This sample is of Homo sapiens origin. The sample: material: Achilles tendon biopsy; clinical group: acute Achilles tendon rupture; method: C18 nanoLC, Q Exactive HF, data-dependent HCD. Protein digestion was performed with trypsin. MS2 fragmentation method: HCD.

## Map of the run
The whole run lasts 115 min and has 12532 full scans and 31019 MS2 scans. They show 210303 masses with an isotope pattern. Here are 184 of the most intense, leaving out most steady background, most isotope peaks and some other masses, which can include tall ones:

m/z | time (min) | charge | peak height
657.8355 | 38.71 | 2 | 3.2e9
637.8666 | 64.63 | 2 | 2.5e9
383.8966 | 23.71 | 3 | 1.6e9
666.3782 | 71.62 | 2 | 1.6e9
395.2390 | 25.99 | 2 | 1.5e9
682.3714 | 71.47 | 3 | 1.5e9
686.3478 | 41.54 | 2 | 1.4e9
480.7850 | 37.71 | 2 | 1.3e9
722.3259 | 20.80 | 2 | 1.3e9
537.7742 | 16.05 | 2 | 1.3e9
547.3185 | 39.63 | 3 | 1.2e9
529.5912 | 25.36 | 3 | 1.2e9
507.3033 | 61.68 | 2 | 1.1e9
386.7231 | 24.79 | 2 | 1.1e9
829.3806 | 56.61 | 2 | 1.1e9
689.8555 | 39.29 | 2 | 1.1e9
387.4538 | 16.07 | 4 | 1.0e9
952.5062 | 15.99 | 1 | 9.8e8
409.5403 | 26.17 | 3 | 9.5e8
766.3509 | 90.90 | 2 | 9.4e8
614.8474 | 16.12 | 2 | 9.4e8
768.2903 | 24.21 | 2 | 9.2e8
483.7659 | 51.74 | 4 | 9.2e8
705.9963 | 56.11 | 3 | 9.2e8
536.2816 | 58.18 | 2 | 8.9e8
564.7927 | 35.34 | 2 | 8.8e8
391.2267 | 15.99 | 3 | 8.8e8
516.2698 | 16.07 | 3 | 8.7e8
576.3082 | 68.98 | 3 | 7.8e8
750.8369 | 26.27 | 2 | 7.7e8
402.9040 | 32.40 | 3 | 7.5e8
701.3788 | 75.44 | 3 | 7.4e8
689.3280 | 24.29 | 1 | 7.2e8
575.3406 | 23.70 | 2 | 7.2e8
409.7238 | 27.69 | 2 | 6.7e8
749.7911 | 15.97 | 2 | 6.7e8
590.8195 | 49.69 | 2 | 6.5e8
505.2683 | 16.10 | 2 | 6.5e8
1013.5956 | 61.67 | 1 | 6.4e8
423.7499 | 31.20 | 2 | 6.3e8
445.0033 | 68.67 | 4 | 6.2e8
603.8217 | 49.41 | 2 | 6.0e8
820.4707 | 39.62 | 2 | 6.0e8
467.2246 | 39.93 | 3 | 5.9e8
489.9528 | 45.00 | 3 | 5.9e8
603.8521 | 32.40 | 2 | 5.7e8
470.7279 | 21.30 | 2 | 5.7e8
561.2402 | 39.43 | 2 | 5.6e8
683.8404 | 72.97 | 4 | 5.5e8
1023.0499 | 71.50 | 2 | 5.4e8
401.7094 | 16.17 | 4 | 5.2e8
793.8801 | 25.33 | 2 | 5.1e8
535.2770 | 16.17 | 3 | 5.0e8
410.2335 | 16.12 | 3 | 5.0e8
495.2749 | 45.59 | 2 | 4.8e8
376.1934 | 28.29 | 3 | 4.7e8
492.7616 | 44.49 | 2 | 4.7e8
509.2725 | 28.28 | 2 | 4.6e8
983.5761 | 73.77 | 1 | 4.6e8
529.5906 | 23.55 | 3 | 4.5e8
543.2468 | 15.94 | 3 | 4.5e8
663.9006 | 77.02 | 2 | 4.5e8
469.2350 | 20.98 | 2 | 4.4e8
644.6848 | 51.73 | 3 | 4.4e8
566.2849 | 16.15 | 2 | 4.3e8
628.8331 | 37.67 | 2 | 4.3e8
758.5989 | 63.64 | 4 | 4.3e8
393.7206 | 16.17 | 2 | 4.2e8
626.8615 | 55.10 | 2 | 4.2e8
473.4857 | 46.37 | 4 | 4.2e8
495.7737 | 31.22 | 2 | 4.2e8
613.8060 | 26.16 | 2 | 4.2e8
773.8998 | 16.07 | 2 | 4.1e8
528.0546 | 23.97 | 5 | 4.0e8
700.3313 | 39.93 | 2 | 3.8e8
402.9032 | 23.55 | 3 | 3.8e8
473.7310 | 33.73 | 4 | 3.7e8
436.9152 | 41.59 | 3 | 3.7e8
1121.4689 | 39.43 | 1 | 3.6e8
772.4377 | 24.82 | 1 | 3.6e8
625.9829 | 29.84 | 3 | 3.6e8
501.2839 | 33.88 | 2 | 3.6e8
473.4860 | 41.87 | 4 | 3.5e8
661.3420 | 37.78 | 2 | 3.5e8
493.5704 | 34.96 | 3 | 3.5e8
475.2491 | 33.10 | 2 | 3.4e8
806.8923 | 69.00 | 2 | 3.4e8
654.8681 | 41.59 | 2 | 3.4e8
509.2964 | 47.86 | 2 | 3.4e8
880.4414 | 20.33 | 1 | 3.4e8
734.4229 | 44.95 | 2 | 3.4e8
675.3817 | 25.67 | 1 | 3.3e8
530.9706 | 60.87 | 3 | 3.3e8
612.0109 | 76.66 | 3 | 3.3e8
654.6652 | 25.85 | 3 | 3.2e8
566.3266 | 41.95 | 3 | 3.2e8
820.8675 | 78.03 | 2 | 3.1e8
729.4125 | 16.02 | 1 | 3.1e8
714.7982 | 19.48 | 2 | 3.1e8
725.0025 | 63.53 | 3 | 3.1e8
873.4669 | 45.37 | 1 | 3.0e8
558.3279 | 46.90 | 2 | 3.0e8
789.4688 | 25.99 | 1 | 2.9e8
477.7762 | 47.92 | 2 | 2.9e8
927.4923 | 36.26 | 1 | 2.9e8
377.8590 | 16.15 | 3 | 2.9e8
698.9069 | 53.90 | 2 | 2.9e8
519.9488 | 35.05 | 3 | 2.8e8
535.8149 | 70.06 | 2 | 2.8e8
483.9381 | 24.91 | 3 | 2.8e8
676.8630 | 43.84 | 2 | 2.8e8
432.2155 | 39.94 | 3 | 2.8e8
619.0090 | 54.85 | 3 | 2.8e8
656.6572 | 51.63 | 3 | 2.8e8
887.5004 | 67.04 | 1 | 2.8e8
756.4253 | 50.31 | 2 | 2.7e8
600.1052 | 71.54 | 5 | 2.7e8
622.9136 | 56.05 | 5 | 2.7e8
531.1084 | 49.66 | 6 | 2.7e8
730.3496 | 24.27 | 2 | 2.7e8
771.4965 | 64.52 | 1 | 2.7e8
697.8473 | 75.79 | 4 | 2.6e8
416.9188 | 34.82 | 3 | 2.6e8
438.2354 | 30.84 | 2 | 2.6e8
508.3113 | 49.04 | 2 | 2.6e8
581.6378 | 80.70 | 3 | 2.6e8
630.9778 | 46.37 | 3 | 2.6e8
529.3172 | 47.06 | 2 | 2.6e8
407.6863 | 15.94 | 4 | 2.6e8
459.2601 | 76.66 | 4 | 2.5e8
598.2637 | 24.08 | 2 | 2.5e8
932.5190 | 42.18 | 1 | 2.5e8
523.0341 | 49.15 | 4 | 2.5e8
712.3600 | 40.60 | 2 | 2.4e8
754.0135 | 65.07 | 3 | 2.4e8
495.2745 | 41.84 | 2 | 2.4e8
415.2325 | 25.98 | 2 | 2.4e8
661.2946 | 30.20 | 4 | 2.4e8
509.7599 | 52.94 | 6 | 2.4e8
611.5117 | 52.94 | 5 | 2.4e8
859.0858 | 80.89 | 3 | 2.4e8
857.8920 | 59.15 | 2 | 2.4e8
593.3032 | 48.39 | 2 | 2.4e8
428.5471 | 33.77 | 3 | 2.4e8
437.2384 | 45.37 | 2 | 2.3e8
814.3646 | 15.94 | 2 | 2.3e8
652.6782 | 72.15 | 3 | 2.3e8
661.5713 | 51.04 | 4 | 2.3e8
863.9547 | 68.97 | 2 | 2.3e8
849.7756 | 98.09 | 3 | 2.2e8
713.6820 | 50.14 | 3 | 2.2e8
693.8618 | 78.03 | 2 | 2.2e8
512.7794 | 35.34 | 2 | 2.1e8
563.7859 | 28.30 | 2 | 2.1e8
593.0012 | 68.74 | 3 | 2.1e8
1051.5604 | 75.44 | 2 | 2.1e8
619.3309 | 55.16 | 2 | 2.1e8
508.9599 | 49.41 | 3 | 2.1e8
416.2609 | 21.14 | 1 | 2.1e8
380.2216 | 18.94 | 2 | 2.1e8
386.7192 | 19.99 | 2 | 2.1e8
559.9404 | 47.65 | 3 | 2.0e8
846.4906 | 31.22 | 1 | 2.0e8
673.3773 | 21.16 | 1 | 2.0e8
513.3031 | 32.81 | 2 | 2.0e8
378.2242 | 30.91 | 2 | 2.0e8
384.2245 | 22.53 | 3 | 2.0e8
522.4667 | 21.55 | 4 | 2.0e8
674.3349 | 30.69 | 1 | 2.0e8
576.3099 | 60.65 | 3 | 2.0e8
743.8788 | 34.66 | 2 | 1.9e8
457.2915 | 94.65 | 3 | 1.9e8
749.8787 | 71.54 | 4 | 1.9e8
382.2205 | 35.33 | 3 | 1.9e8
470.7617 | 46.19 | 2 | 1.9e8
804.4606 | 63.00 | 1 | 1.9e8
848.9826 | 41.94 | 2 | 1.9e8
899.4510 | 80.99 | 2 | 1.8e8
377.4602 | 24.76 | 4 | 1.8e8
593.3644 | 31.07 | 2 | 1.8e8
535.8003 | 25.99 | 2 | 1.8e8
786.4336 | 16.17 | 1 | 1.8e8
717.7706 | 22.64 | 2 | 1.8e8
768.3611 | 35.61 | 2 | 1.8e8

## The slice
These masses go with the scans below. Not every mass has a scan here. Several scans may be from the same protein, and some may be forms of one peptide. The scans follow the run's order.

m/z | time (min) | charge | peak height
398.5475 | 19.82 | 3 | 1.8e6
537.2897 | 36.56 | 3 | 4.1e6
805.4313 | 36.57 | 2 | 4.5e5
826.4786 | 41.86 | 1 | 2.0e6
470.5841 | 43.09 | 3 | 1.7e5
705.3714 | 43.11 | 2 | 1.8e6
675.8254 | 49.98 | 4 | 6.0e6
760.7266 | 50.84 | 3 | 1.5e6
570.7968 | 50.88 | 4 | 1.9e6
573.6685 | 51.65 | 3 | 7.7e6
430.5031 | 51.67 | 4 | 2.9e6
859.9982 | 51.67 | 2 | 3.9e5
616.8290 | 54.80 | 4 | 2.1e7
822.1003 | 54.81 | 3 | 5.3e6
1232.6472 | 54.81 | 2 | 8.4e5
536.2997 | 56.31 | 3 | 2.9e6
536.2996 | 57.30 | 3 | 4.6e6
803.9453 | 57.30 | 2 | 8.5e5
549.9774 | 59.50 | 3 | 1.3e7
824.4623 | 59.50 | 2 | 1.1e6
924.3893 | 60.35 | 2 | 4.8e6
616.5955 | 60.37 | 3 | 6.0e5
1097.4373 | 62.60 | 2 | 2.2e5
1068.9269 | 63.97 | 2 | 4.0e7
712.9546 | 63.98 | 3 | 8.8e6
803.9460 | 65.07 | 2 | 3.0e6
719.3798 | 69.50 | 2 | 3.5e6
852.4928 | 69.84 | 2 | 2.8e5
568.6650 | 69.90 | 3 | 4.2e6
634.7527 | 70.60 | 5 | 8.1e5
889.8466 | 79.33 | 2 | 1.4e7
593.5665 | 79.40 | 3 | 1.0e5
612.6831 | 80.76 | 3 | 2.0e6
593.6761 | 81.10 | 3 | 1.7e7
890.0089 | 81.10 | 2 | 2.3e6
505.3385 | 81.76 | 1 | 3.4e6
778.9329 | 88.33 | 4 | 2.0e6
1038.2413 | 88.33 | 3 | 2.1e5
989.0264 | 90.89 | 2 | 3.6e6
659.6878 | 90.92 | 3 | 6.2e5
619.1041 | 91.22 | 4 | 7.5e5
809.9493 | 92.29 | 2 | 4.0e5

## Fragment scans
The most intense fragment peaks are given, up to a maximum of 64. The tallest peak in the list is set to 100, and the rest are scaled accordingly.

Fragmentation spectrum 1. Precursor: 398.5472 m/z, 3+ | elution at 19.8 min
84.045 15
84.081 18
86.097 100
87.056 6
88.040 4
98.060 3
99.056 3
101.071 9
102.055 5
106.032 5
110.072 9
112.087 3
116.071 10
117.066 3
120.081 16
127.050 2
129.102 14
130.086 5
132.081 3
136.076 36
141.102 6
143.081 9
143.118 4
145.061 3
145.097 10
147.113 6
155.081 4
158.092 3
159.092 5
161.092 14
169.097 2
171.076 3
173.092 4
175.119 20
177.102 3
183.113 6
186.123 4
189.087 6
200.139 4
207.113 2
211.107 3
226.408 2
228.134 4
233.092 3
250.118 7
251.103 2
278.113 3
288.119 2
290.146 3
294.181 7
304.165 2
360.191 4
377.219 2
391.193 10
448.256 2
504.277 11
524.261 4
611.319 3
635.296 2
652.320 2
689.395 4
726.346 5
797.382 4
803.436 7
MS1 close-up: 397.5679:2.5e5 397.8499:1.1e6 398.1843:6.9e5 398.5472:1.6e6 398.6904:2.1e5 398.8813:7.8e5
Likeliest peptide: LNYNK(+57.02)LTDR [high, 90%]
Assigned peaks: 86.10 = imm L/I; 136.08 = imm Y; 175.12 = y1; 504.28 = y4; 391.19 = b3; 803.44 = b6; 250.12 = NY-CO internal; 87.06 = imm N; 689.40 = y5; 88.04 = imm D; 200.14 = a2; 228.13 = b2; 112.09 = imm R-NH3; 278.11 = NY internal; 158.09 = y1-NH3; 211.11 = b2-NH3; 290.15 = y2

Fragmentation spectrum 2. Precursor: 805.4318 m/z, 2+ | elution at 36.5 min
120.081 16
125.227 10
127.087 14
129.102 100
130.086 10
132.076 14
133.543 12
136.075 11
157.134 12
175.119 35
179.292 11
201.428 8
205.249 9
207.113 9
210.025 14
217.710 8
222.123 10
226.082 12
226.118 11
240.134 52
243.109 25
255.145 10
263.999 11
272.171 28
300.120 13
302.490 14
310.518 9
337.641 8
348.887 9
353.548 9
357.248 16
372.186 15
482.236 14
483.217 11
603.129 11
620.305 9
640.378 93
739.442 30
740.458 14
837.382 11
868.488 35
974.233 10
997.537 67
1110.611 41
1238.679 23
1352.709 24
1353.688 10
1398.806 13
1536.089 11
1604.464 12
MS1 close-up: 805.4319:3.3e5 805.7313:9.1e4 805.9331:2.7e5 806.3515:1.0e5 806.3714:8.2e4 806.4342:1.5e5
Likeliest peptide: EKNQLEEVPSALPR [very high, 99%]
Assigned peaks: 640.38 = y6; 997.54 = y9; 240.13 = b2-H2O; 1110.61 = y10; 868.49 = y8; 175.12 = y1; 739.44 = y7; 272.17 = y2; 243.11 = NQ internal; 1352.71 = y12; 1238.68 = y11; 372.19 = b3; 482.24 = b4-H2O; 483.22 = b4-NH3; 255.15 = y2-NH3

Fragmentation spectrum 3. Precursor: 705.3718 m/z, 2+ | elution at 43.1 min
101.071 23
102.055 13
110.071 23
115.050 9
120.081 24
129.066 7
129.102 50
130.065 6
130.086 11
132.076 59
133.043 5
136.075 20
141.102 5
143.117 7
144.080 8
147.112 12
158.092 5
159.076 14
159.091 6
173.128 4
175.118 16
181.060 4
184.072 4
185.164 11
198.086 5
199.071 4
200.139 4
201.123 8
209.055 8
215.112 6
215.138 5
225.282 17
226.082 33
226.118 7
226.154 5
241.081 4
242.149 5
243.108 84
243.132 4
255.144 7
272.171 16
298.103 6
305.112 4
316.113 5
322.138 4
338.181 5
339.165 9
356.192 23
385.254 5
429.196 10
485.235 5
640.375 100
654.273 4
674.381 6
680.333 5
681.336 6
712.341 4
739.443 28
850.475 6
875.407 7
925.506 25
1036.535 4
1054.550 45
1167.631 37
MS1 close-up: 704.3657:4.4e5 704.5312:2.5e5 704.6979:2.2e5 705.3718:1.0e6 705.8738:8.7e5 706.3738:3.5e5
Compared with scan 2, the neutral mass is about 200.12 Da lighter. The peaks in common include that scan's y1, y2, y6 and y7.
Likeliest peptide: NQLEE(+57.02)VPSALPR [high, 90%]
Assigned peaks: 640.38 = y6; 243.11 = b2; 1054.55 = y9; 1167.63 = y10; 226.08 = b2-NH3; 739.44 = y7; 925.51 = y8; 356.19 = b3; 101.07 = imm Q; 175.12 = y1; 272.17 = y2; 159.08 = SA internal; 102.06 = imm E; 429.20 = LEE(+57.02) internal; 339.17 = b3-NH3; 255.14 = y2-NH3; 298.10 = EE(+57.02)-H2O internal; 215.11 = a2; 485.24 = b4; 215.14 = LE-CO internal; 385.25 = y3; 242.15 = QL internal; 158.09 = y1-NH3; 316.11 = EE(+57.02) internal; 338.18 = b3-H2O; 243.13 = LE internal; 654.27 = b5-NH3; 1036.54 = y9-H2O

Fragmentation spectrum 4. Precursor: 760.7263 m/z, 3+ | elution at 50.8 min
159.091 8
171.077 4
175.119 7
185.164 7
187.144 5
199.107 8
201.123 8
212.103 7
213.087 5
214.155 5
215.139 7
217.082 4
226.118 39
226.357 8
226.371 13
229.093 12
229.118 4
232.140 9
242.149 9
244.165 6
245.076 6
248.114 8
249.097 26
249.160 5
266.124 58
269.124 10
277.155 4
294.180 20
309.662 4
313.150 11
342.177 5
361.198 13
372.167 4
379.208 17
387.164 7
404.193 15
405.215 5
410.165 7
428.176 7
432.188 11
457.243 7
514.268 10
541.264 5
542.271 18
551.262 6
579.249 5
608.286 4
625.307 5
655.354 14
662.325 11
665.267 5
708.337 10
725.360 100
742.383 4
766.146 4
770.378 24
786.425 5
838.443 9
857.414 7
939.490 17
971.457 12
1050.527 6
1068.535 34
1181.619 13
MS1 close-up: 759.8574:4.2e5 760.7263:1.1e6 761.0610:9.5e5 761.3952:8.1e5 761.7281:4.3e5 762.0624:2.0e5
Likeliest peptide: HQLYLDSNKIETIPNGYFK [very high, 99%]
Assigned peaks: 725.36 = y6; 266.12 = b2; 1068.54 = y9; 249.10 = b2-NH3; 770.38 = b6; 294.18 = y2; 542.27 = b4; 379.21 = b3; 939.49 = y8; 655.35 = b5; 361.20 = b3-H2O; 1181.62 = y10; 971.46 = b8; 432.19 = PNGY internal; 514.27 = y4; 708.34 = y6-NH3; 269.12 = PNG internal; 242.15 = QL internal; 838.44 = y7; 248.11 = b2-H2O; 201.12 = LD-CO internal; 212.10 = PN internal; 857.41 = b7; 215.14 = TI internal; 457.24 = y3; 1050.53 = y9-H2O; 405.22 = QLY internal; 214.16 = QL-CO internal; 187.14 = TI-CO internal; 229.12 = LD internal; 742.38 = a6; 277.16 = y2-NH3

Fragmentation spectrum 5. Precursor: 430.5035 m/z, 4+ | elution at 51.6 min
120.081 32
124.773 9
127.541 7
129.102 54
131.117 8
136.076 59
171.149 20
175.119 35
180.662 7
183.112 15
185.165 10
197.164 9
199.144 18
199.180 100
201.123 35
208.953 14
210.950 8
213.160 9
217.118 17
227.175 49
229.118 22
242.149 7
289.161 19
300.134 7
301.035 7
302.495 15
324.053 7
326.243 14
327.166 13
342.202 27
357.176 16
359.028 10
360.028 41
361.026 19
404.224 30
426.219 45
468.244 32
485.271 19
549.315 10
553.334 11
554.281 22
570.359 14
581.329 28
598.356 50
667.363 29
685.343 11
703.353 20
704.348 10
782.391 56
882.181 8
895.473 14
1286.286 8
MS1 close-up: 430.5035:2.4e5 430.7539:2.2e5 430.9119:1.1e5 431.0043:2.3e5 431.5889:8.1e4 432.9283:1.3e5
Likeliest peptide: KLENLLLLDLQHNR [very high, 99%]
Assigned peaks: 782.39 = y6; 598.36 = b5; 426.22 = y3; 175.12 = y1; 468.24 = b4-NH3; 667.36 = y5; 581.33 = b5-NH3; 342.20 = LLD internal; 554.28 = y4; 289.16 = y2; 485.27 = b4; 357.18 = LEN internal; 895.47 = y7; 570.36 = a5

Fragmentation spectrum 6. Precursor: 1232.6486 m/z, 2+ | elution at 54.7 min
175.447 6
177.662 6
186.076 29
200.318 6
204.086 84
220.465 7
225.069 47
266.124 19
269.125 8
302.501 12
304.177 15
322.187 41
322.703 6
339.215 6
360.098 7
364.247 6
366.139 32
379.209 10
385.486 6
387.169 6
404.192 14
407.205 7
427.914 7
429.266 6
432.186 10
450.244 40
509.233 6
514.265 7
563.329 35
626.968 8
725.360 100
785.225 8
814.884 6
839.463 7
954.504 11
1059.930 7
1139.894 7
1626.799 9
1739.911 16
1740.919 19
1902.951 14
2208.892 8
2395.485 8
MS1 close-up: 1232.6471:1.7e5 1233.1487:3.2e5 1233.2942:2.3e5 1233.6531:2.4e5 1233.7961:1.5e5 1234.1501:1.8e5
Compared with scan 4, this peptide measures about 184.13 Da heavier. Recurring here: scan 4's y4 and y6. Shifted by that mass: scan 4's b2 to 450.24 (b4 here), b3 to 563.33 (b5 here), b6 to 954.50 (b8 here).
Likeliest peptide: AIHQLYLDSNKIETIPNGYFK [high, 90%]
Assigned peaks: 725.36 = y6; 322.19 = b3; 450.24 = b4; 563.33 = b5; 304.18 = b3-H2O; 954.50 = b8; 432.19 = PNGY internal; 379.21 = IHQ internal; 269.13 = PNG internal; 514.27 = y4

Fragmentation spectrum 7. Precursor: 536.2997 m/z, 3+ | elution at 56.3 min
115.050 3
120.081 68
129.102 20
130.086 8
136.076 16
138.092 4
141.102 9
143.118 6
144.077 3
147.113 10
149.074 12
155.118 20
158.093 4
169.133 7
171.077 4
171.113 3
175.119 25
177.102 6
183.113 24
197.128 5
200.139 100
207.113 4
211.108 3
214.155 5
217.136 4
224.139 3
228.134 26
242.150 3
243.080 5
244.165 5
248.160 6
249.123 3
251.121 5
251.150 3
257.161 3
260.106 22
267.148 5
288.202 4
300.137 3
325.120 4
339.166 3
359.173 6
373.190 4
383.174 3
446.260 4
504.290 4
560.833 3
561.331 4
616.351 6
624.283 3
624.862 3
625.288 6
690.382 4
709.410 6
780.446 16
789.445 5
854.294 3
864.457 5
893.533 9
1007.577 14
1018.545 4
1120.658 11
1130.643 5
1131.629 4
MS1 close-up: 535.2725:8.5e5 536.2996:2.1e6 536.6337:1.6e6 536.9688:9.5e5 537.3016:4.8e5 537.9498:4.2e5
Likeliest peptide: NLMQLNLAH(+57.02)NILR [moderate, 70%]
Assigned peaks: 200.14 = a2; 228.13 = b2; 175.12 = y1; 260.11 = MQ internal; 780.45 = y6; 1007.58 = y8; 1120.66 = y9; 893.53 = y7; 709.41 = y5; 359.17 = b3; 616.35 = y10-NH3++; 214.16 = QL-CO internal; 373.19 = LMQ internal; 158.09 = y1-NH3; 690.38 = y11++; 288.20 = y2; 561.33 = y9++ isotope; 504.29 = y8++; 211.11 = b2-NH3; 560.83 = y9++; 242.15 = QL internal; 624.86 = y10++

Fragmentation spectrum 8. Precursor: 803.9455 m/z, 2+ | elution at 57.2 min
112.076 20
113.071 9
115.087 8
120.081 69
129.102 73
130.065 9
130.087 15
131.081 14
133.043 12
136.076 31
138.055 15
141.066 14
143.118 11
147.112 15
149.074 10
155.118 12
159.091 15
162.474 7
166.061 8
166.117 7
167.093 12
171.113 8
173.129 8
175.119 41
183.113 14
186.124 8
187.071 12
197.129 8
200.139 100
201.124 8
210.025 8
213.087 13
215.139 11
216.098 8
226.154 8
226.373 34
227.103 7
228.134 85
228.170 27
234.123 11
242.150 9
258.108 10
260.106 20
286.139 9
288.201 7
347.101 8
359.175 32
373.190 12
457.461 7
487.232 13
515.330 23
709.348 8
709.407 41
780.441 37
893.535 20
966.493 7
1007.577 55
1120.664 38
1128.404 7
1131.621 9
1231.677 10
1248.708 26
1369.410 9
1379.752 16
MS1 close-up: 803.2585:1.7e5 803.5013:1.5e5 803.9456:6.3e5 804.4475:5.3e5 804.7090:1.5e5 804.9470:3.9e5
Likeliest peptide: NLMQLNLAH(+57.02)NILR [high, 90%]
Assigned peaks: 200.14 = a2; 228.13 = b2; 1007.58 = y8; 709.41 = y5; 175.12 = y1; 1120.66 = y9; 780.44 = y6; 359.18 = b3; 1248.71 = y10; 515.33 = y4; 260.11 = MQ internal; 893.54 = y7; 1379.75 = y11; 487.23 = b4; 373.19 = LMQ internal; 1231.68 = y10-NH3; 242.15 = QL internal; 288.20 = y2

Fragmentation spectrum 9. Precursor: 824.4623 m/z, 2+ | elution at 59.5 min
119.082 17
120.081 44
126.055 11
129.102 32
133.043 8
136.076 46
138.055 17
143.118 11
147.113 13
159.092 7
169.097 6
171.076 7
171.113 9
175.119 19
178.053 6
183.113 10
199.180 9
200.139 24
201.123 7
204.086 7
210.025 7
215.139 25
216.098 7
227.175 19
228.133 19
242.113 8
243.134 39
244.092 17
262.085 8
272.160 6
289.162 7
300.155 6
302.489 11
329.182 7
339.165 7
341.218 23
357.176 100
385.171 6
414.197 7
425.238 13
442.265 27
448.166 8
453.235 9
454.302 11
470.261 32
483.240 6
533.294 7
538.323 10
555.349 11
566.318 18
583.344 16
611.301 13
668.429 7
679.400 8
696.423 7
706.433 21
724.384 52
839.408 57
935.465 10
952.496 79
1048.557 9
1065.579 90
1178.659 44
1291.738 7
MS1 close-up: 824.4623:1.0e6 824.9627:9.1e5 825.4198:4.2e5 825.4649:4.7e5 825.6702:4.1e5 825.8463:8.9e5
Likeliest peptide: LENLLLLDLQH(+57.02)NR [high, 90%]
Assigned peaks: 357.18 = b3; 1065.58 = y8; 952.50 = y7; 839.41 = y6; 724.38 = y5; 1178.66 = y9; 243.13 = b2; 470.26 = b4; 442.27 = a4; 215.14 = a2; 200.14 = NL-CO internal; 341.22 = NLL internal; 175.12 = y1; 228.13 = NL internal; 227.18 = LL internal; 566.32 = b5-NH3; 244.09 = EN internal; 583.34 = b5; 611.30 = y4; 454.30 = NLLL internal; 555.35 = a5; 935.47 = y7-NH3; 1048.56 = y8-NH3; 453.24 = b4-NH3; 199.18 = LL-CO internal; 679.40 = b6-NH3; 533.29 = y8++; 216.10 = EN-CO internal; 329.18 = a3; 696.42 = b6; 668.43 = a6; 1291.74 = y10; 339.17 = b3-H2O; 289.16 = y2; 483.24 = y3

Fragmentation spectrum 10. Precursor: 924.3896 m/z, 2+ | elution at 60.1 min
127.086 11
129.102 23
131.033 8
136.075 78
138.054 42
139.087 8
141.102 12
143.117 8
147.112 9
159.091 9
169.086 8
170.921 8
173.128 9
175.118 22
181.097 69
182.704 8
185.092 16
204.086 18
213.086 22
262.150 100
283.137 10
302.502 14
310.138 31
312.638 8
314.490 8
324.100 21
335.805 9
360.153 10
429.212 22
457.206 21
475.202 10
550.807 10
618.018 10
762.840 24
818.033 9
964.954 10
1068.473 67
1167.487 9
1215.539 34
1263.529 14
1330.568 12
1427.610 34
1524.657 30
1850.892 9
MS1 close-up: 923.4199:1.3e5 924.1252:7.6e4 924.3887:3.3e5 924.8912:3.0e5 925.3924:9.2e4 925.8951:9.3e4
Likeliest peptide: YC(+57.02)PPDFPSALYC(+57.02)DSR [very high, 99%]
Assigned peaks: 262.15 = y2; 136.08 = imm Y; 1068.47 = y9; 1427.61 = y12; 1215.54 = y10; 310.14 = PPD internal; 762.84 = y13++; 175.12 = y1; 213.09 = PD internal; 324.10 = b2; 457.21 = PPDF internal; 185.09 = PS internal; 1330.57 = y11; 360.15 = y3-NH3

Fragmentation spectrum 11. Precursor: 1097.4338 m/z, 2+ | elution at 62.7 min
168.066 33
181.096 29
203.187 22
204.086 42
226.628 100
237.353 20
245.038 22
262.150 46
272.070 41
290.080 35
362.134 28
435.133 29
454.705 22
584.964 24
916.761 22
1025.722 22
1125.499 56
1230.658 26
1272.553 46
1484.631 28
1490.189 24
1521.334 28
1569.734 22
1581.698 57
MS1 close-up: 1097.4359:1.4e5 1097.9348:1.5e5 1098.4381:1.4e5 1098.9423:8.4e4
Likeliest peptide: EC(+57.02)YC(+57.02)PPDFPSALYC(+57.02)D(+57.02)SR [very low, 35%]
Assigned peaks: 1581.70 = y13; 1125.50 = y9; 262.15 = y2; 272.07 = b2-H2O; 290.08 = b2; 435.13 = b3-H2O

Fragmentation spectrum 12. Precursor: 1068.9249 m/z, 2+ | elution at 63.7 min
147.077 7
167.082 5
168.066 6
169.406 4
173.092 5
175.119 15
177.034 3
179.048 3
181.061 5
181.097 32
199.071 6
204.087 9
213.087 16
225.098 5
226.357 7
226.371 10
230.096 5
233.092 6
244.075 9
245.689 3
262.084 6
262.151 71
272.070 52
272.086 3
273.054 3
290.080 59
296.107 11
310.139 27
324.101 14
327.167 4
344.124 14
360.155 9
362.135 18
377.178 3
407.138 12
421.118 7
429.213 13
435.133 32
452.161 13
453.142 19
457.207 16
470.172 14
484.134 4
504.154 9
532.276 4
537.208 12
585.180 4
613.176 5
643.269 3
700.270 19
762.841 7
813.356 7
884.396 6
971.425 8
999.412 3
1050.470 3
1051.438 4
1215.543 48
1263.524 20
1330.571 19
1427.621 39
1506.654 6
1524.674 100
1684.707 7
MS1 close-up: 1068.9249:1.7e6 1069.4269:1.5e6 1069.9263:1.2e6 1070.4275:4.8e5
Relative to scan 10, this peptide measures about 289.07 Da heavier. The peaks in common include scan 10's y1, y2, y10, y11, y12 and y13++. Moved by the same mass: that scan's b2 to 613.18 (b4 here).
Likeliest peptide: EC(+57.02)YC(+57.02)PPDFPSALYC(+57.02)DSR [very high, 99%]
Assigned peaks: 1524.67 = y13; 262.15 = y2; 290.08 = b2; 272.07 = b2-H2O; 1215.54 = y10; 1427.62 = y12; 435.13 = b3-H2O; 310.14 = PPD internal; 700.27 = y5; 1330.57 = y11; 453.14 = b3; 457.21 = PPDF internal; 213.09 = PD internal; 175.12 = y1; 470.17 = C(+57.02)PPD internal; 324.10 = C(+57.02)Y internal; 537.21 = y4; 296.11 = C(+57.02)Y-CO internal; 360.16 = y3-NH3; 971.43 = y8; 813.36 = y6; 762.84 = y13++; 1684.71 = y14; 1506.65 = y13-H2O; 884.40 = y7; 262.08 = a2; 613.18 = b4; 484.13 = C(+57.02)YC(+57.02) internal; 585.18 = a4; 532.28 = PSALY internal; 377.18 = y3; 1050.47 = y9-H2O

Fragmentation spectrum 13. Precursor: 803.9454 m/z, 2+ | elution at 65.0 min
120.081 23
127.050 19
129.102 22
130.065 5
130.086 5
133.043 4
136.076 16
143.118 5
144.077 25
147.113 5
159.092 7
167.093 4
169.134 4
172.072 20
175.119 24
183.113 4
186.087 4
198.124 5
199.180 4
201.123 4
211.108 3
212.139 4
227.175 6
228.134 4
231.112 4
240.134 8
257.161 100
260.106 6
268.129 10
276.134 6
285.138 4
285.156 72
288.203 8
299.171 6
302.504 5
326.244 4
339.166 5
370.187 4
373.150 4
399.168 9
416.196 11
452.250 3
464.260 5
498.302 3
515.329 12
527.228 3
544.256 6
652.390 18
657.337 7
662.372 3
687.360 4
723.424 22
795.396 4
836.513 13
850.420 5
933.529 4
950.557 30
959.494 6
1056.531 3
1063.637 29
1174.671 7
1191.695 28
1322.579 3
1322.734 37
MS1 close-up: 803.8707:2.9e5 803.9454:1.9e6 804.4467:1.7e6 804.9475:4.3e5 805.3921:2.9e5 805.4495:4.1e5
The same precursor as scan 8, but 8 min later. A modification may sit on another residue here, which would move the fragments between the two sites. Shared peaks include scan 8's y1, y2 and y4.
Likeliest peptide: (+57.02)-NLMQLNLAHNILR [moderate, 80%]
Assigned peaks: 257.16 = a2; 285.16 = b2; 1322.73 = y11; 950.56 = y8; 1063.64 = y9; 1191.70 = y10; 144.08 = a1; 175.12 = y1; 723.42 = y6; 172.07 = b1; 652.39 = y5; 836.51 = y7; 515.33 = y4; 416.20 = b3; 268.13 = b2-NH3; 399.17 = b3-NH3; 288.20 = y2; 1174.67 = y10-NH3; 657.34 = b5; 227.18 = IL internal; 544.26 = b4; 260.11 = MQ internal; 299.17 = NLA internal; 228.13 = LN internal; 199.18 = IL-CO internal; 933.53 = y8-NH3; 498.30 = y4-NH3; 527.23 = b4-NH3

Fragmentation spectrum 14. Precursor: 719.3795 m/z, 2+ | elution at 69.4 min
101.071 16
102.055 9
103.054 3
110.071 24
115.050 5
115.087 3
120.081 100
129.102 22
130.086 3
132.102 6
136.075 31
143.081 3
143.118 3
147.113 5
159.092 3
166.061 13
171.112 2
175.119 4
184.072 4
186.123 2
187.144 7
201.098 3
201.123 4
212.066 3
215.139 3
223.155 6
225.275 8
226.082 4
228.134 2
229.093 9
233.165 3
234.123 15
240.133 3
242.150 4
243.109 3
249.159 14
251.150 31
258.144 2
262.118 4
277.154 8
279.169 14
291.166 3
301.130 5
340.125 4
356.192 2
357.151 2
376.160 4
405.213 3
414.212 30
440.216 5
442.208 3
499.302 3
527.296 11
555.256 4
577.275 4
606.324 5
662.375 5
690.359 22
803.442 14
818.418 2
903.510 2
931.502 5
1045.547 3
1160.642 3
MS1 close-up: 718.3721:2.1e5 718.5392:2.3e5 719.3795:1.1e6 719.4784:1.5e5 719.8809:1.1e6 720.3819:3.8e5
Likeliest peptide: IHYLYLQNNFI [very high, 99%]
Assigned peaks: 120.08 = imm F; 136.08 = imm Y; 251.15 = b2; 414.21 = b3; 110.07 = imm H; 690.36 = b5; 101.07 = imm Q; 234.12 = NF-CO internal; 249.16 = YL-CO internal; 803.44 = b6; 279.17 = y2; 527.30 = b4; 229.09 = NN internal; 277.15 = YL internal; 132.10 = y1; 223.16 = a2; 440.22 = YLY internal; 931.50 = b7; 301.13 = HY internal; 262.12 = NF internal; 577.28 = HYLY internal; 242.15 = LQ internal; 376.16 = NNF internal; 243.11 = QN internal; 201.10 = NN-CO internal; 1045.55 = b8; 405.21 = YLQ internal; 499.30 = a4; 357.15 = QNN internal; 903.51 = a7; 356.19 = LQN internal

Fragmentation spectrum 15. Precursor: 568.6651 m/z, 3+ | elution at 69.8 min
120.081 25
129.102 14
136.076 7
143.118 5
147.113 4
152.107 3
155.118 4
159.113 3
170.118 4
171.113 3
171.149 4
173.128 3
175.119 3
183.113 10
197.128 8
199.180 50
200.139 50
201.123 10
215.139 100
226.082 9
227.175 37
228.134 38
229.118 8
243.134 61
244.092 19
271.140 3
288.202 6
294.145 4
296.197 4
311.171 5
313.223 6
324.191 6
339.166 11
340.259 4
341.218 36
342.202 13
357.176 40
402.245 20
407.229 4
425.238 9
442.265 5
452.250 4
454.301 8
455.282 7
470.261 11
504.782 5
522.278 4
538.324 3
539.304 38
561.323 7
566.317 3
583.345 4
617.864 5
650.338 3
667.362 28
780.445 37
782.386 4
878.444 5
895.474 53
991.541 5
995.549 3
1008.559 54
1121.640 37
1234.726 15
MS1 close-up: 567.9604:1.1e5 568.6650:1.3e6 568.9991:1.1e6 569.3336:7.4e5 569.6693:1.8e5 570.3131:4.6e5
Against scan 9, this peptide measures about 56.06 Da heavier. Recurring here: that scan's b2, b3, b4 and b5. Moved by the same mass: that scan's y3 to 539.30 (y4 here), y4 to 667.36 (y5 here), y5 to 780.45 (y6 here), y6 to 895.47 (y7 here), y7 to 1008.56 (y8 here).
Likeliest peptide: LENLLLLDLQHNRL [very high, 99%]
Assigned peaks: 215.14 = a2; 243.13 = b2; 1008.56 = y8; 895.47 = y7; 200.14 = NL-CO internal; 199.18 = LL-CO internal; 357.18 = b3; 228.13 = NL internal; 539.30 = y4; 1121.64 = y9; 780.45 = y6; 227.18 = LL internal; 341.22 = NLL internal; 667.36 = y5; 402.25 = y3; 244.09 = EN internal; 1234.73 = y10; 342.20 = LLD internal; 470.26 = b4; 339.17 = b3-H2O; 201.12 = LD-CO internal; 226.08 = EN-H2O internal; 454.30 = NLLL internal; 229.12 = LD internal; 561.32 = y9++; 288.20 = y2; 504.78 = y8++; 617.86 = y10++; 878.44 = y7-NH3; 442.27 = a4; 340.26 = LLL internal; 583.35 = b5; 452.25 = b4-H2O; 522.28 = y4-NH3; 566.32 = b5-NH3; 650.34 = y5-NH3

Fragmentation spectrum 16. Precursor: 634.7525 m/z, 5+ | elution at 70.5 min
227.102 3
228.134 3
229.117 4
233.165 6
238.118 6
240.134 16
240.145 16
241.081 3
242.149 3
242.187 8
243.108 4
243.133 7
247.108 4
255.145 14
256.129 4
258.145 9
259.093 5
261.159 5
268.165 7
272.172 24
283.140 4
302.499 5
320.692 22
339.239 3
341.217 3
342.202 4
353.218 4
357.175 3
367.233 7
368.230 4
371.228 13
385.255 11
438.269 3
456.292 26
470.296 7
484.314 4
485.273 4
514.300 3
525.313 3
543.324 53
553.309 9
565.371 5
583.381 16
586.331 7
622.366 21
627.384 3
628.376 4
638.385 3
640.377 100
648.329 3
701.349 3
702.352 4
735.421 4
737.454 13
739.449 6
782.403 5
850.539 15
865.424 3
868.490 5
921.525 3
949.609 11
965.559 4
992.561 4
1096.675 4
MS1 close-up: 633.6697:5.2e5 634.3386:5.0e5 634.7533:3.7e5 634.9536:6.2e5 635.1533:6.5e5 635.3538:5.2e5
Likeliest peptide: none found

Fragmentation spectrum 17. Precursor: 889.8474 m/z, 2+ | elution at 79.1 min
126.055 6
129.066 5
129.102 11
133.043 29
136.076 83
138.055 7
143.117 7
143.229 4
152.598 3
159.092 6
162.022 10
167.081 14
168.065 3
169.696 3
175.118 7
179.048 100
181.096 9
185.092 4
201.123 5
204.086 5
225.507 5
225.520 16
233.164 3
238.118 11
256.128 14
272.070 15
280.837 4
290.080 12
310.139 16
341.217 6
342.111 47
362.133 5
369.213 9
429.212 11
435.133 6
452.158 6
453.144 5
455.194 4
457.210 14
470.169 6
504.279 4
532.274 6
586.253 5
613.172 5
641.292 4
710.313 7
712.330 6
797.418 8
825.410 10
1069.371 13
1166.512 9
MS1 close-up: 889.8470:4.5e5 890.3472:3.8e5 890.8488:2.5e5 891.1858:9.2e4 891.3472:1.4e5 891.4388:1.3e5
Relative to scan 12, the neutral mass is about 358.15 Da lighter. Recurring here: scan 12's b2, b3 and b4. Shifted by that mass: scan 12's y4 to 179.05 (y1 here), y5 to 342.11 (y2 here), y6 to 455.19 (y3 here), y13 to 1166.51 (y10 here).
Likeliest peptide: EC(+57.02)YC(+57.02)PPDFPSALYC(+57.02) [very high, 99%]
Assigned peaks: 179.05 = y1; 136.08 = imm Y; 342.11 = y2; 133.04 = imm C(cam); 310.14 = PPD internal; 272.07 = b2-H2O; 256.13 = PSA internal; 457.21 = PPDF internal; 167.08 = PS-H2O internal; 1069.37 = b8; 290.08 = b2; 238.12 = PSA-H2O internal; 1166.51 = y10; 369.21 = PSAL internal; 710.31 = y6; 435.13 = b3-H2O; 470.17 = C(+57.02)PPD internal; 532.27 = PSALY internal; 453.14 = b3; 613.17 = b4; 455.19 = y3; 641.29 = PPDFPS internal; 185.09 = PS internal

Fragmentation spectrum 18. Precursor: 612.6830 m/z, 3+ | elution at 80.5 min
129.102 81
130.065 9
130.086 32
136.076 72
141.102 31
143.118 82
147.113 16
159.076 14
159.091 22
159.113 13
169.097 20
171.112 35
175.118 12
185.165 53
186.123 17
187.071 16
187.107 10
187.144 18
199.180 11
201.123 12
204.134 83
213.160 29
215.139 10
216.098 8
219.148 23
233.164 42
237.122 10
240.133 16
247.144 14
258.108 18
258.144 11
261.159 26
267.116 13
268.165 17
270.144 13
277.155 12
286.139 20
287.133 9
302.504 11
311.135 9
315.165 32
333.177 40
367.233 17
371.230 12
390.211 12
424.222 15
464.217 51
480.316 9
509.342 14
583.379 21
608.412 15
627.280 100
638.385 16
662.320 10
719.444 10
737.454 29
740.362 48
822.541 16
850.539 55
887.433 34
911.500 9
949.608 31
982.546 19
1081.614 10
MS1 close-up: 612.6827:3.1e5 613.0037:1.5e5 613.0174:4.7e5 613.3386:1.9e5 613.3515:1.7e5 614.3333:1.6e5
Likeliest peptide: VLEKLPGLVFLYME(+57.02)K [moderate, 65%]; else VLEKLPGLVFLYMEK(+57.02) [very low, 5%]
Assigned peaks for the first candidate: 627.28 = y4; 143.12 = GL-CO internal; 129.10 = y1-H2O; 136.08 = imm Y; 850.54 = b8; 185.17 = a2; 464.22 = y3; 740.36 = y5; 233.16 = FL-CO internal; 333.18 = y2; 171.11 = GL internal; 887.43 = y6; 130.09 = y1-NH3; 315.17 = y2-H2O; 949.61 = b9; 213.16 = b2; 737.45 = b7; 261.16 = FL internal; 219.15 = VF-CO internal; 583.38 = b5; 268.17 = LPG internal; 367.23 = PGLV internal; 147.11 = y1; 822.54 = a8; 240.13 = EK-H2O internal; 424.22 = FLY internal; 247.14 = VF internal; 277.16 = LY internal; 371.23 = LEK internal; 258.14 = EK internal; 719.44 = b7-H2O

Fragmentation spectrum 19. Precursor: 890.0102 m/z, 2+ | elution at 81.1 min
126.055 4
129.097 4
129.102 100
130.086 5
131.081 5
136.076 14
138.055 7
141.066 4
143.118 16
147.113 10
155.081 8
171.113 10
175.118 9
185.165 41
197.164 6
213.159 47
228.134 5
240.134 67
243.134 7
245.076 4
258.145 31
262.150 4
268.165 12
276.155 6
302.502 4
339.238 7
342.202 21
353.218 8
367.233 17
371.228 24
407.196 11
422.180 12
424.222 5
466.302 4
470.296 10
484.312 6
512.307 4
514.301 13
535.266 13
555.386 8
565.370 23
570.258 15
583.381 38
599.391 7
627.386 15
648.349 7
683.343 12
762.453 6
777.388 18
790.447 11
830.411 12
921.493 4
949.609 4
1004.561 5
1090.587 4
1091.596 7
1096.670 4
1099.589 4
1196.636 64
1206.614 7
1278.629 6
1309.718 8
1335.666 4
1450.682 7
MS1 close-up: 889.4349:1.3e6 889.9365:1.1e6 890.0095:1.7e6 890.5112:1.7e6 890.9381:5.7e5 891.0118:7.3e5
Likeliest peptide: VLEKLPGLVFLYMEK [very high, 99%]
Assigned peaks: 129.10 = y1-H2O; 1196.64 = y10; 213.16 = b2; 185.17 = a2; 583.38 = b5; 258.15 = y2-H2O; 371.23 = LEK internal; 565.37 = b5-H2O; 342.20 = b3; 367.23 = PGLV internal; 570.26 = y4; 627.39 = PGLVFL internal; 136.08 = imm Y; 514.30 = PGLVF internal; 268.17 = LPG internal; 830.41 = y6; 683.34 = y5; 407.20 = y3; 147.11 = y1; 470.30 = b4; 555.39 = a5; 353.22 = LEK-H2O internal; 1309.72 = y11; 155.08 = PG internal; 243.13 = LE internal; 339.24 = KLP internal; 484.31 = LEKL internal; 276.16 = y2; 424.22 = FLY internal; 130.09 = y1-NH3; 466.30 = b9-H2O++; 1099.59 = y9; 949.61 = b9; 1096.67 = b10
Likely co-fragmented peptide: GLGTDEDSLIEIIC(+57.02)SR, charge 2, m/z 889.44; its peaks: 171.11 = b2; 175.12 = y1; 228.13 = b3; 262.15 = y2; 422.18 = y3; 535.27 = y4; 648.35 = y5; 777.39 = y6; 1090.59 = y9

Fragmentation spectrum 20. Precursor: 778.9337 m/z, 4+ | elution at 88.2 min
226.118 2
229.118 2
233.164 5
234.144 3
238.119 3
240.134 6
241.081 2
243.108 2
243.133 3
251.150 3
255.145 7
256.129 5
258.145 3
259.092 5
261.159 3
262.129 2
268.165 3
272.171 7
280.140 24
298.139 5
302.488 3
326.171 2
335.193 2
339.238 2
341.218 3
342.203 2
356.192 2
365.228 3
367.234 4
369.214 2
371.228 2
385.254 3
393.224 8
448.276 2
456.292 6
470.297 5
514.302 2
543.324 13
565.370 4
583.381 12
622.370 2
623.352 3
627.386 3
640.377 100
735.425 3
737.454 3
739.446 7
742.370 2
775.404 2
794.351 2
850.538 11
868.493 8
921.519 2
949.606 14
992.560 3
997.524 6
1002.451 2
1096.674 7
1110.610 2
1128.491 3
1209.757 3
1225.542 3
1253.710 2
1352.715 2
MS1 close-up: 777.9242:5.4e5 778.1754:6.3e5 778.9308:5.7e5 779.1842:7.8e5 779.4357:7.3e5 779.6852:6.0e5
Against scan 19, this peptide measures about 1333.70 Da heavier. Recurring here: scan 19's b3, b4, b5, b9 and b10.
Likeliest peptide: VLEKLPGLVFLYMEKNQLEEVPSALPR [very high, 99%]
Assigned peaks: 640.38 = y6; 949.61 = b9; 543.32 = y5; 583.38 = b5; 850.54 = b8; 868.49 = y8; 255.15 = y2-NH3; 739.45 = y7; 272.17 = y2; 1096.67 = b10; 997.52 = y9; 240.13 = EK-H2O internal; 456.29 = y4; 233.16 = FL-CO internal; 256.13 = PSA internal; 470.30 = b4; 259.09 = EE internal; 565.37 = b5-H2O; 367.23 = PGLV internal; 268.17 = LPG internal; 1209.76 = b11; 258.15 = EK internal; 243.13 = LE internal; 627.39 = PGLVFL internal; 261.16 = FL internal; 737.45 = b7; 238.12 = PSA-H2O internal; 623.35 = y6-NH3; 385.25 = y3; 371.23 = LEK internal; 342.20 = b3; 326.17 = EVP internal; 241.08 = EE-H2O internal; 1110.61 = y10; 356.19 = NQL internal; 514.30 = PGLVF internal; 243.11 = NQ internal; 1352.72 = y12; 339.24 = KLP internal; 622.37 = y6-H2O; 229.12 = EV internal; 369.21 = PSAL internal

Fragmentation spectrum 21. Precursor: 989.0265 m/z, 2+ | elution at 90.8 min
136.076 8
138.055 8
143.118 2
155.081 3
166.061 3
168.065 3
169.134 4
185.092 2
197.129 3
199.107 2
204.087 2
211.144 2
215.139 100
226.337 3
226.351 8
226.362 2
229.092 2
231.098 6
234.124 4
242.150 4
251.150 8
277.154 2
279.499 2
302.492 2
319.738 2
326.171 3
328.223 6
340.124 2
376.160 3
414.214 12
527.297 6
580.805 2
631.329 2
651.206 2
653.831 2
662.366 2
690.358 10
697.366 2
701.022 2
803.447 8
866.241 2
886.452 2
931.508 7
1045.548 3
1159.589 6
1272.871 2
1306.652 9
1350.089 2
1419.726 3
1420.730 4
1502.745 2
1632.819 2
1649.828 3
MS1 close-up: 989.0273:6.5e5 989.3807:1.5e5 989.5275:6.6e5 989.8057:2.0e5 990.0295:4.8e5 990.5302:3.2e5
Against scan 14, the neutral mass is about 539.29 Da heavier. Recurring here: that scan's b2, b3, b4, b5, b6, b7 and b8.
Likeliest peptide: IHYLYLQNNFITELPV [very high, 99%]
Assigned peaks: 215.14 = y2; 414.21 = b3; 690.36 = b5; 1306.65 = b10; 136.08 = imm Y; 251.15 = b2; 803.45 = b6; 931.51 = b7; 231.10 = TE internal; 328.22 = y3; 1159.59 = b9; 527.30 = b4; 1420.73 = b11 isotope; 242.15 = LQ internal; 197.13 = y2-H2O; 376.16 = NNF internal; 1419.73 = b11; 1045.55 = b8; 1649.83 = b13; 229.09 = NN internal; 653.83 = b10++; 211.14 = LP internal; 662.37 = a5; 1632.82 = b13-NH3; 277.15 = YL internal

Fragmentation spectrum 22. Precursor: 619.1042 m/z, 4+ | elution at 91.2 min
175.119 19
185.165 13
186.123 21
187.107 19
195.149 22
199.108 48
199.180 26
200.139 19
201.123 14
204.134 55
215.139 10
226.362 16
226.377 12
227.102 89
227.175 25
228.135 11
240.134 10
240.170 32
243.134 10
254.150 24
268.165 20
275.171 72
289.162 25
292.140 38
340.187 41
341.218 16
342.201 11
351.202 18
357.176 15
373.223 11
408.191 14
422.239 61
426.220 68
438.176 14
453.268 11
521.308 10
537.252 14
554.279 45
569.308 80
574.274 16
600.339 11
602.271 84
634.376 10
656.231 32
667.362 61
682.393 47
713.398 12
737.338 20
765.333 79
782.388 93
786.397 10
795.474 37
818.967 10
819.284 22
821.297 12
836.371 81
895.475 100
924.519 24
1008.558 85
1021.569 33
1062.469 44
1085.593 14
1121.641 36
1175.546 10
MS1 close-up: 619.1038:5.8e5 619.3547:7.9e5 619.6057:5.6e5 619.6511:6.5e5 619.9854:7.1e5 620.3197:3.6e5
Against scan 5, the neutral mass is about 754.40 Da heavier. Shared peaks include that scan's y1, y2, y3, y4, y5, y6 and y7.
Likeliest peptide: (+57.02)-IPPGVFSKLENLLLLDLQHNR [moderate, 70%]
Assigned peaks: 895.48 = y7; 782.39 = y6; 1008.56 = y8; 426.22 = y3; 422.24 = b4; 667.36 = y5; 554.28 = y4; 1121.64 = y9; 240.17 = a2; 289.16 = y2; 254.15 = PGV internal; 268.17 = b2; 175.12 = y1; 351.20 = PPGV internal; 341.22 = NLL internal; 357.18 = LEN internal; 537.25 = y4-NH3; 342.20 = LLD internal; 521.31 = b5

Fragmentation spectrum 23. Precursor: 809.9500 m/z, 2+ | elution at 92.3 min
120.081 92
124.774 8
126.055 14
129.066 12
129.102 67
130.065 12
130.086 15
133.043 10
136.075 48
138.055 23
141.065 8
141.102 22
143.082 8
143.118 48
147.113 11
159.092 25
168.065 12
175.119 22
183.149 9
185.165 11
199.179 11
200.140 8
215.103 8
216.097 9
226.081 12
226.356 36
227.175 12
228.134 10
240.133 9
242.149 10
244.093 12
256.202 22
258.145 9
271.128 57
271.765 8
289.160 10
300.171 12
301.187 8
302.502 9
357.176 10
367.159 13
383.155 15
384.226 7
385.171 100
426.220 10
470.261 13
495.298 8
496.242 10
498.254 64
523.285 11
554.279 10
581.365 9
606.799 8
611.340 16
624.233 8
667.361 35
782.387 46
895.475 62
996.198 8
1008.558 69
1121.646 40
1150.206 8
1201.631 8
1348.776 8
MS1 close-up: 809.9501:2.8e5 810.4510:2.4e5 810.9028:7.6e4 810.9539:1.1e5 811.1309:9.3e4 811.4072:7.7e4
Relative to scan 5, this peptide measures about 100.10 Da lighter. The peaks in common include scan 5's y1, y2, y3, y4, y5, y6 and y7. Moved by the same mass: that scan's b4 to 385.17 (b3 here), b5 to 498.25 (b4 here).
Likeliest peptide: (+27.99)-LENLLLLDLQHNR [high, 85%]
Assigned peaks: 385.17 = b3; 1008.56 = y8; 498.25 = b4; 895.48 = y7; 271.13 = b2; 782.39 = y6; 1121.65 = y9; 667.36 = y5; 175.12 = y1; 611.34 = b5; 470.26 = a4; 367.16 = b3-H2O; 227.18 = LL internal; 244.09 = EN internal; 226.08 = EN-H2O internal; 199.18 = LL-CO internal; 228.13 = NL internal; 357.18 = a3; 242.15 = LQ internal; 289.16 = y2; 554.28 = y4; 426.22 = y3; 216.10 = EN-CO internal; 200.14 = NL-CO internal; 1348.78 = y11

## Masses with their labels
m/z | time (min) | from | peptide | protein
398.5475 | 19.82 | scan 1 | LNYNK(+57.02)LTDR | PRELP
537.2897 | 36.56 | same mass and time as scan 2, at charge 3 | EKNQLEEVPSALPR | PRELP
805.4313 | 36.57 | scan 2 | EKNQLEEVPSALPR | PRELP
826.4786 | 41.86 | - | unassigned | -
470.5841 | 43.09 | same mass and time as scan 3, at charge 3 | NQLEE(+57.02)VPSALPR | PRELP
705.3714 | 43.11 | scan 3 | NQLEE(+57.02)VPSALPR | PRELP
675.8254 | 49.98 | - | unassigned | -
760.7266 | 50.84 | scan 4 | HQLYLDSNKIETIPNGYFK | PRELP
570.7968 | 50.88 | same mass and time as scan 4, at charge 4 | HQLYLDSNKIETIPNGYFK | PRELP
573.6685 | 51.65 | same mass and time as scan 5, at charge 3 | KLENLLLLDLQHNR | PRELP
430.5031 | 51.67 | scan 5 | KLENLLLLDLQHNR | PRELP
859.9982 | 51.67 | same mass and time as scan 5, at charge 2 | KLENLLLLDLQHNR | PRELP
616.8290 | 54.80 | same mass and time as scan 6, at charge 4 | AIHQLYLDSNKIETIPNGYFK | PRELP
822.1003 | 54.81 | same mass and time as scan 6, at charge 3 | AIHQLYLDSNKIETIPNGYFK | PRELP
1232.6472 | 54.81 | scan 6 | AIHQLYLDSNKIETIPNGYFK | PRELP
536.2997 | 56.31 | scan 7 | NLMQLNLAH(+57.02)NILR (uncertain) | PRELP, if the peptide is right
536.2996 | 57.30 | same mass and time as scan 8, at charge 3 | NLMQLNLAH(+57.02)NILR | PRELP
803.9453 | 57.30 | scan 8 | NLMQLNLAH(+57.02)NILR | PRELP
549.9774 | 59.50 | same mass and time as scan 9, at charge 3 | LENLLLLDLQH(+57.02)NR | PRELP
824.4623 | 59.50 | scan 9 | LENLLLLDLQH(+57.02)NR | PRELP
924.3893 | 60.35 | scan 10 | YC(+57.02)PPDFPSALYC(+57.02)DSR | PRELP
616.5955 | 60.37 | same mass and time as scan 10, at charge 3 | YC(+57.02)PPDFPSALYC(+57.02)DSR | PRELP
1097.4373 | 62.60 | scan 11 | EC(+57.02)YC(+57.02)PPDFPSALYC(+57.02)D(+57.02)SR (only a guess) | PRELP, if the peptide is right
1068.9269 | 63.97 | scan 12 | EC(+57.02)YC(+57.02)PPDFPSALYC(+57.02)DSR | PRELP
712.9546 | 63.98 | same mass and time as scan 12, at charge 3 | EC(+57.02)YC(+57.02)PPDFPSALYC(+57.02)DSR | PRELP
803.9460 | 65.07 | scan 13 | (+57.02)-NLMQLNLAHNILR (uncertain) | PRELP, if the peptide is right
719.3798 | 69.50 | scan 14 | IHYLYLQNNFI | PRELP
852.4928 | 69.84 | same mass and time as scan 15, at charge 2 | LENLLLLDLQHNRL | PRELP
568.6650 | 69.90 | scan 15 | LENLLLLDLQHNRL | PRELP
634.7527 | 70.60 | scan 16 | unassigned | -
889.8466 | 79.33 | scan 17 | EC(+57.02)YC(+57.02)PPDFPSALYC(+57.02) | PRELP
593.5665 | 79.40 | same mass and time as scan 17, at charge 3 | EC(+57.02)YC(+57.02)PPDFPSALYC(+57.02) | PRELP
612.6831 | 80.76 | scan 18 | VLEKLPGLVFLYME(+57.02)K (uncertain) | PRELP, if the peptide is right
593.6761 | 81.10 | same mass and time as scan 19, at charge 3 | VLEKLPGLVFLYMEK | PRELP
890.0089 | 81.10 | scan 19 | VLEKLPGLVFLYMEK | PRELP
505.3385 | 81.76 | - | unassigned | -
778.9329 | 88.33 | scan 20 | VLEKLPGLVFLYMEKNQLEEVPSALPR | PRELP
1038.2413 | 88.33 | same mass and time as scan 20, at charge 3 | VLEKLPGLVFLYMEKNQLEEVPSALPR | PRELP
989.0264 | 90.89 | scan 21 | IHYLYLQNNFITELPV | PRELP
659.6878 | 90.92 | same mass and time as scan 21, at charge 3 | IHYLYLQNNFITELPV | PRELP
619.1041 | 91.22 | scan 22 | (+57.02)-IPPGVFSKLENLLLLDLQHNR (uncertain) | PRELP, if the peptide is right
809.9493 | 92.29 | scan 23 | (+27.99)-LENLLLLDLQHNR | PRELP

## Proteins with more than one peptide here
- Scans 1, 2, 3, 4, 5, 6, 8, 9, 10, 12, 14, 15, 17, 19, 20, 21 and 23: 16 peptides of Prolargin (PRELP, P51888). These scans cover residues 76-92, 104-119, 145-171, 193-207, 222-234, 243-263 and 273-281 of its 382 residues. Scans 7, 11, 13, 18 and 22 may belong here too.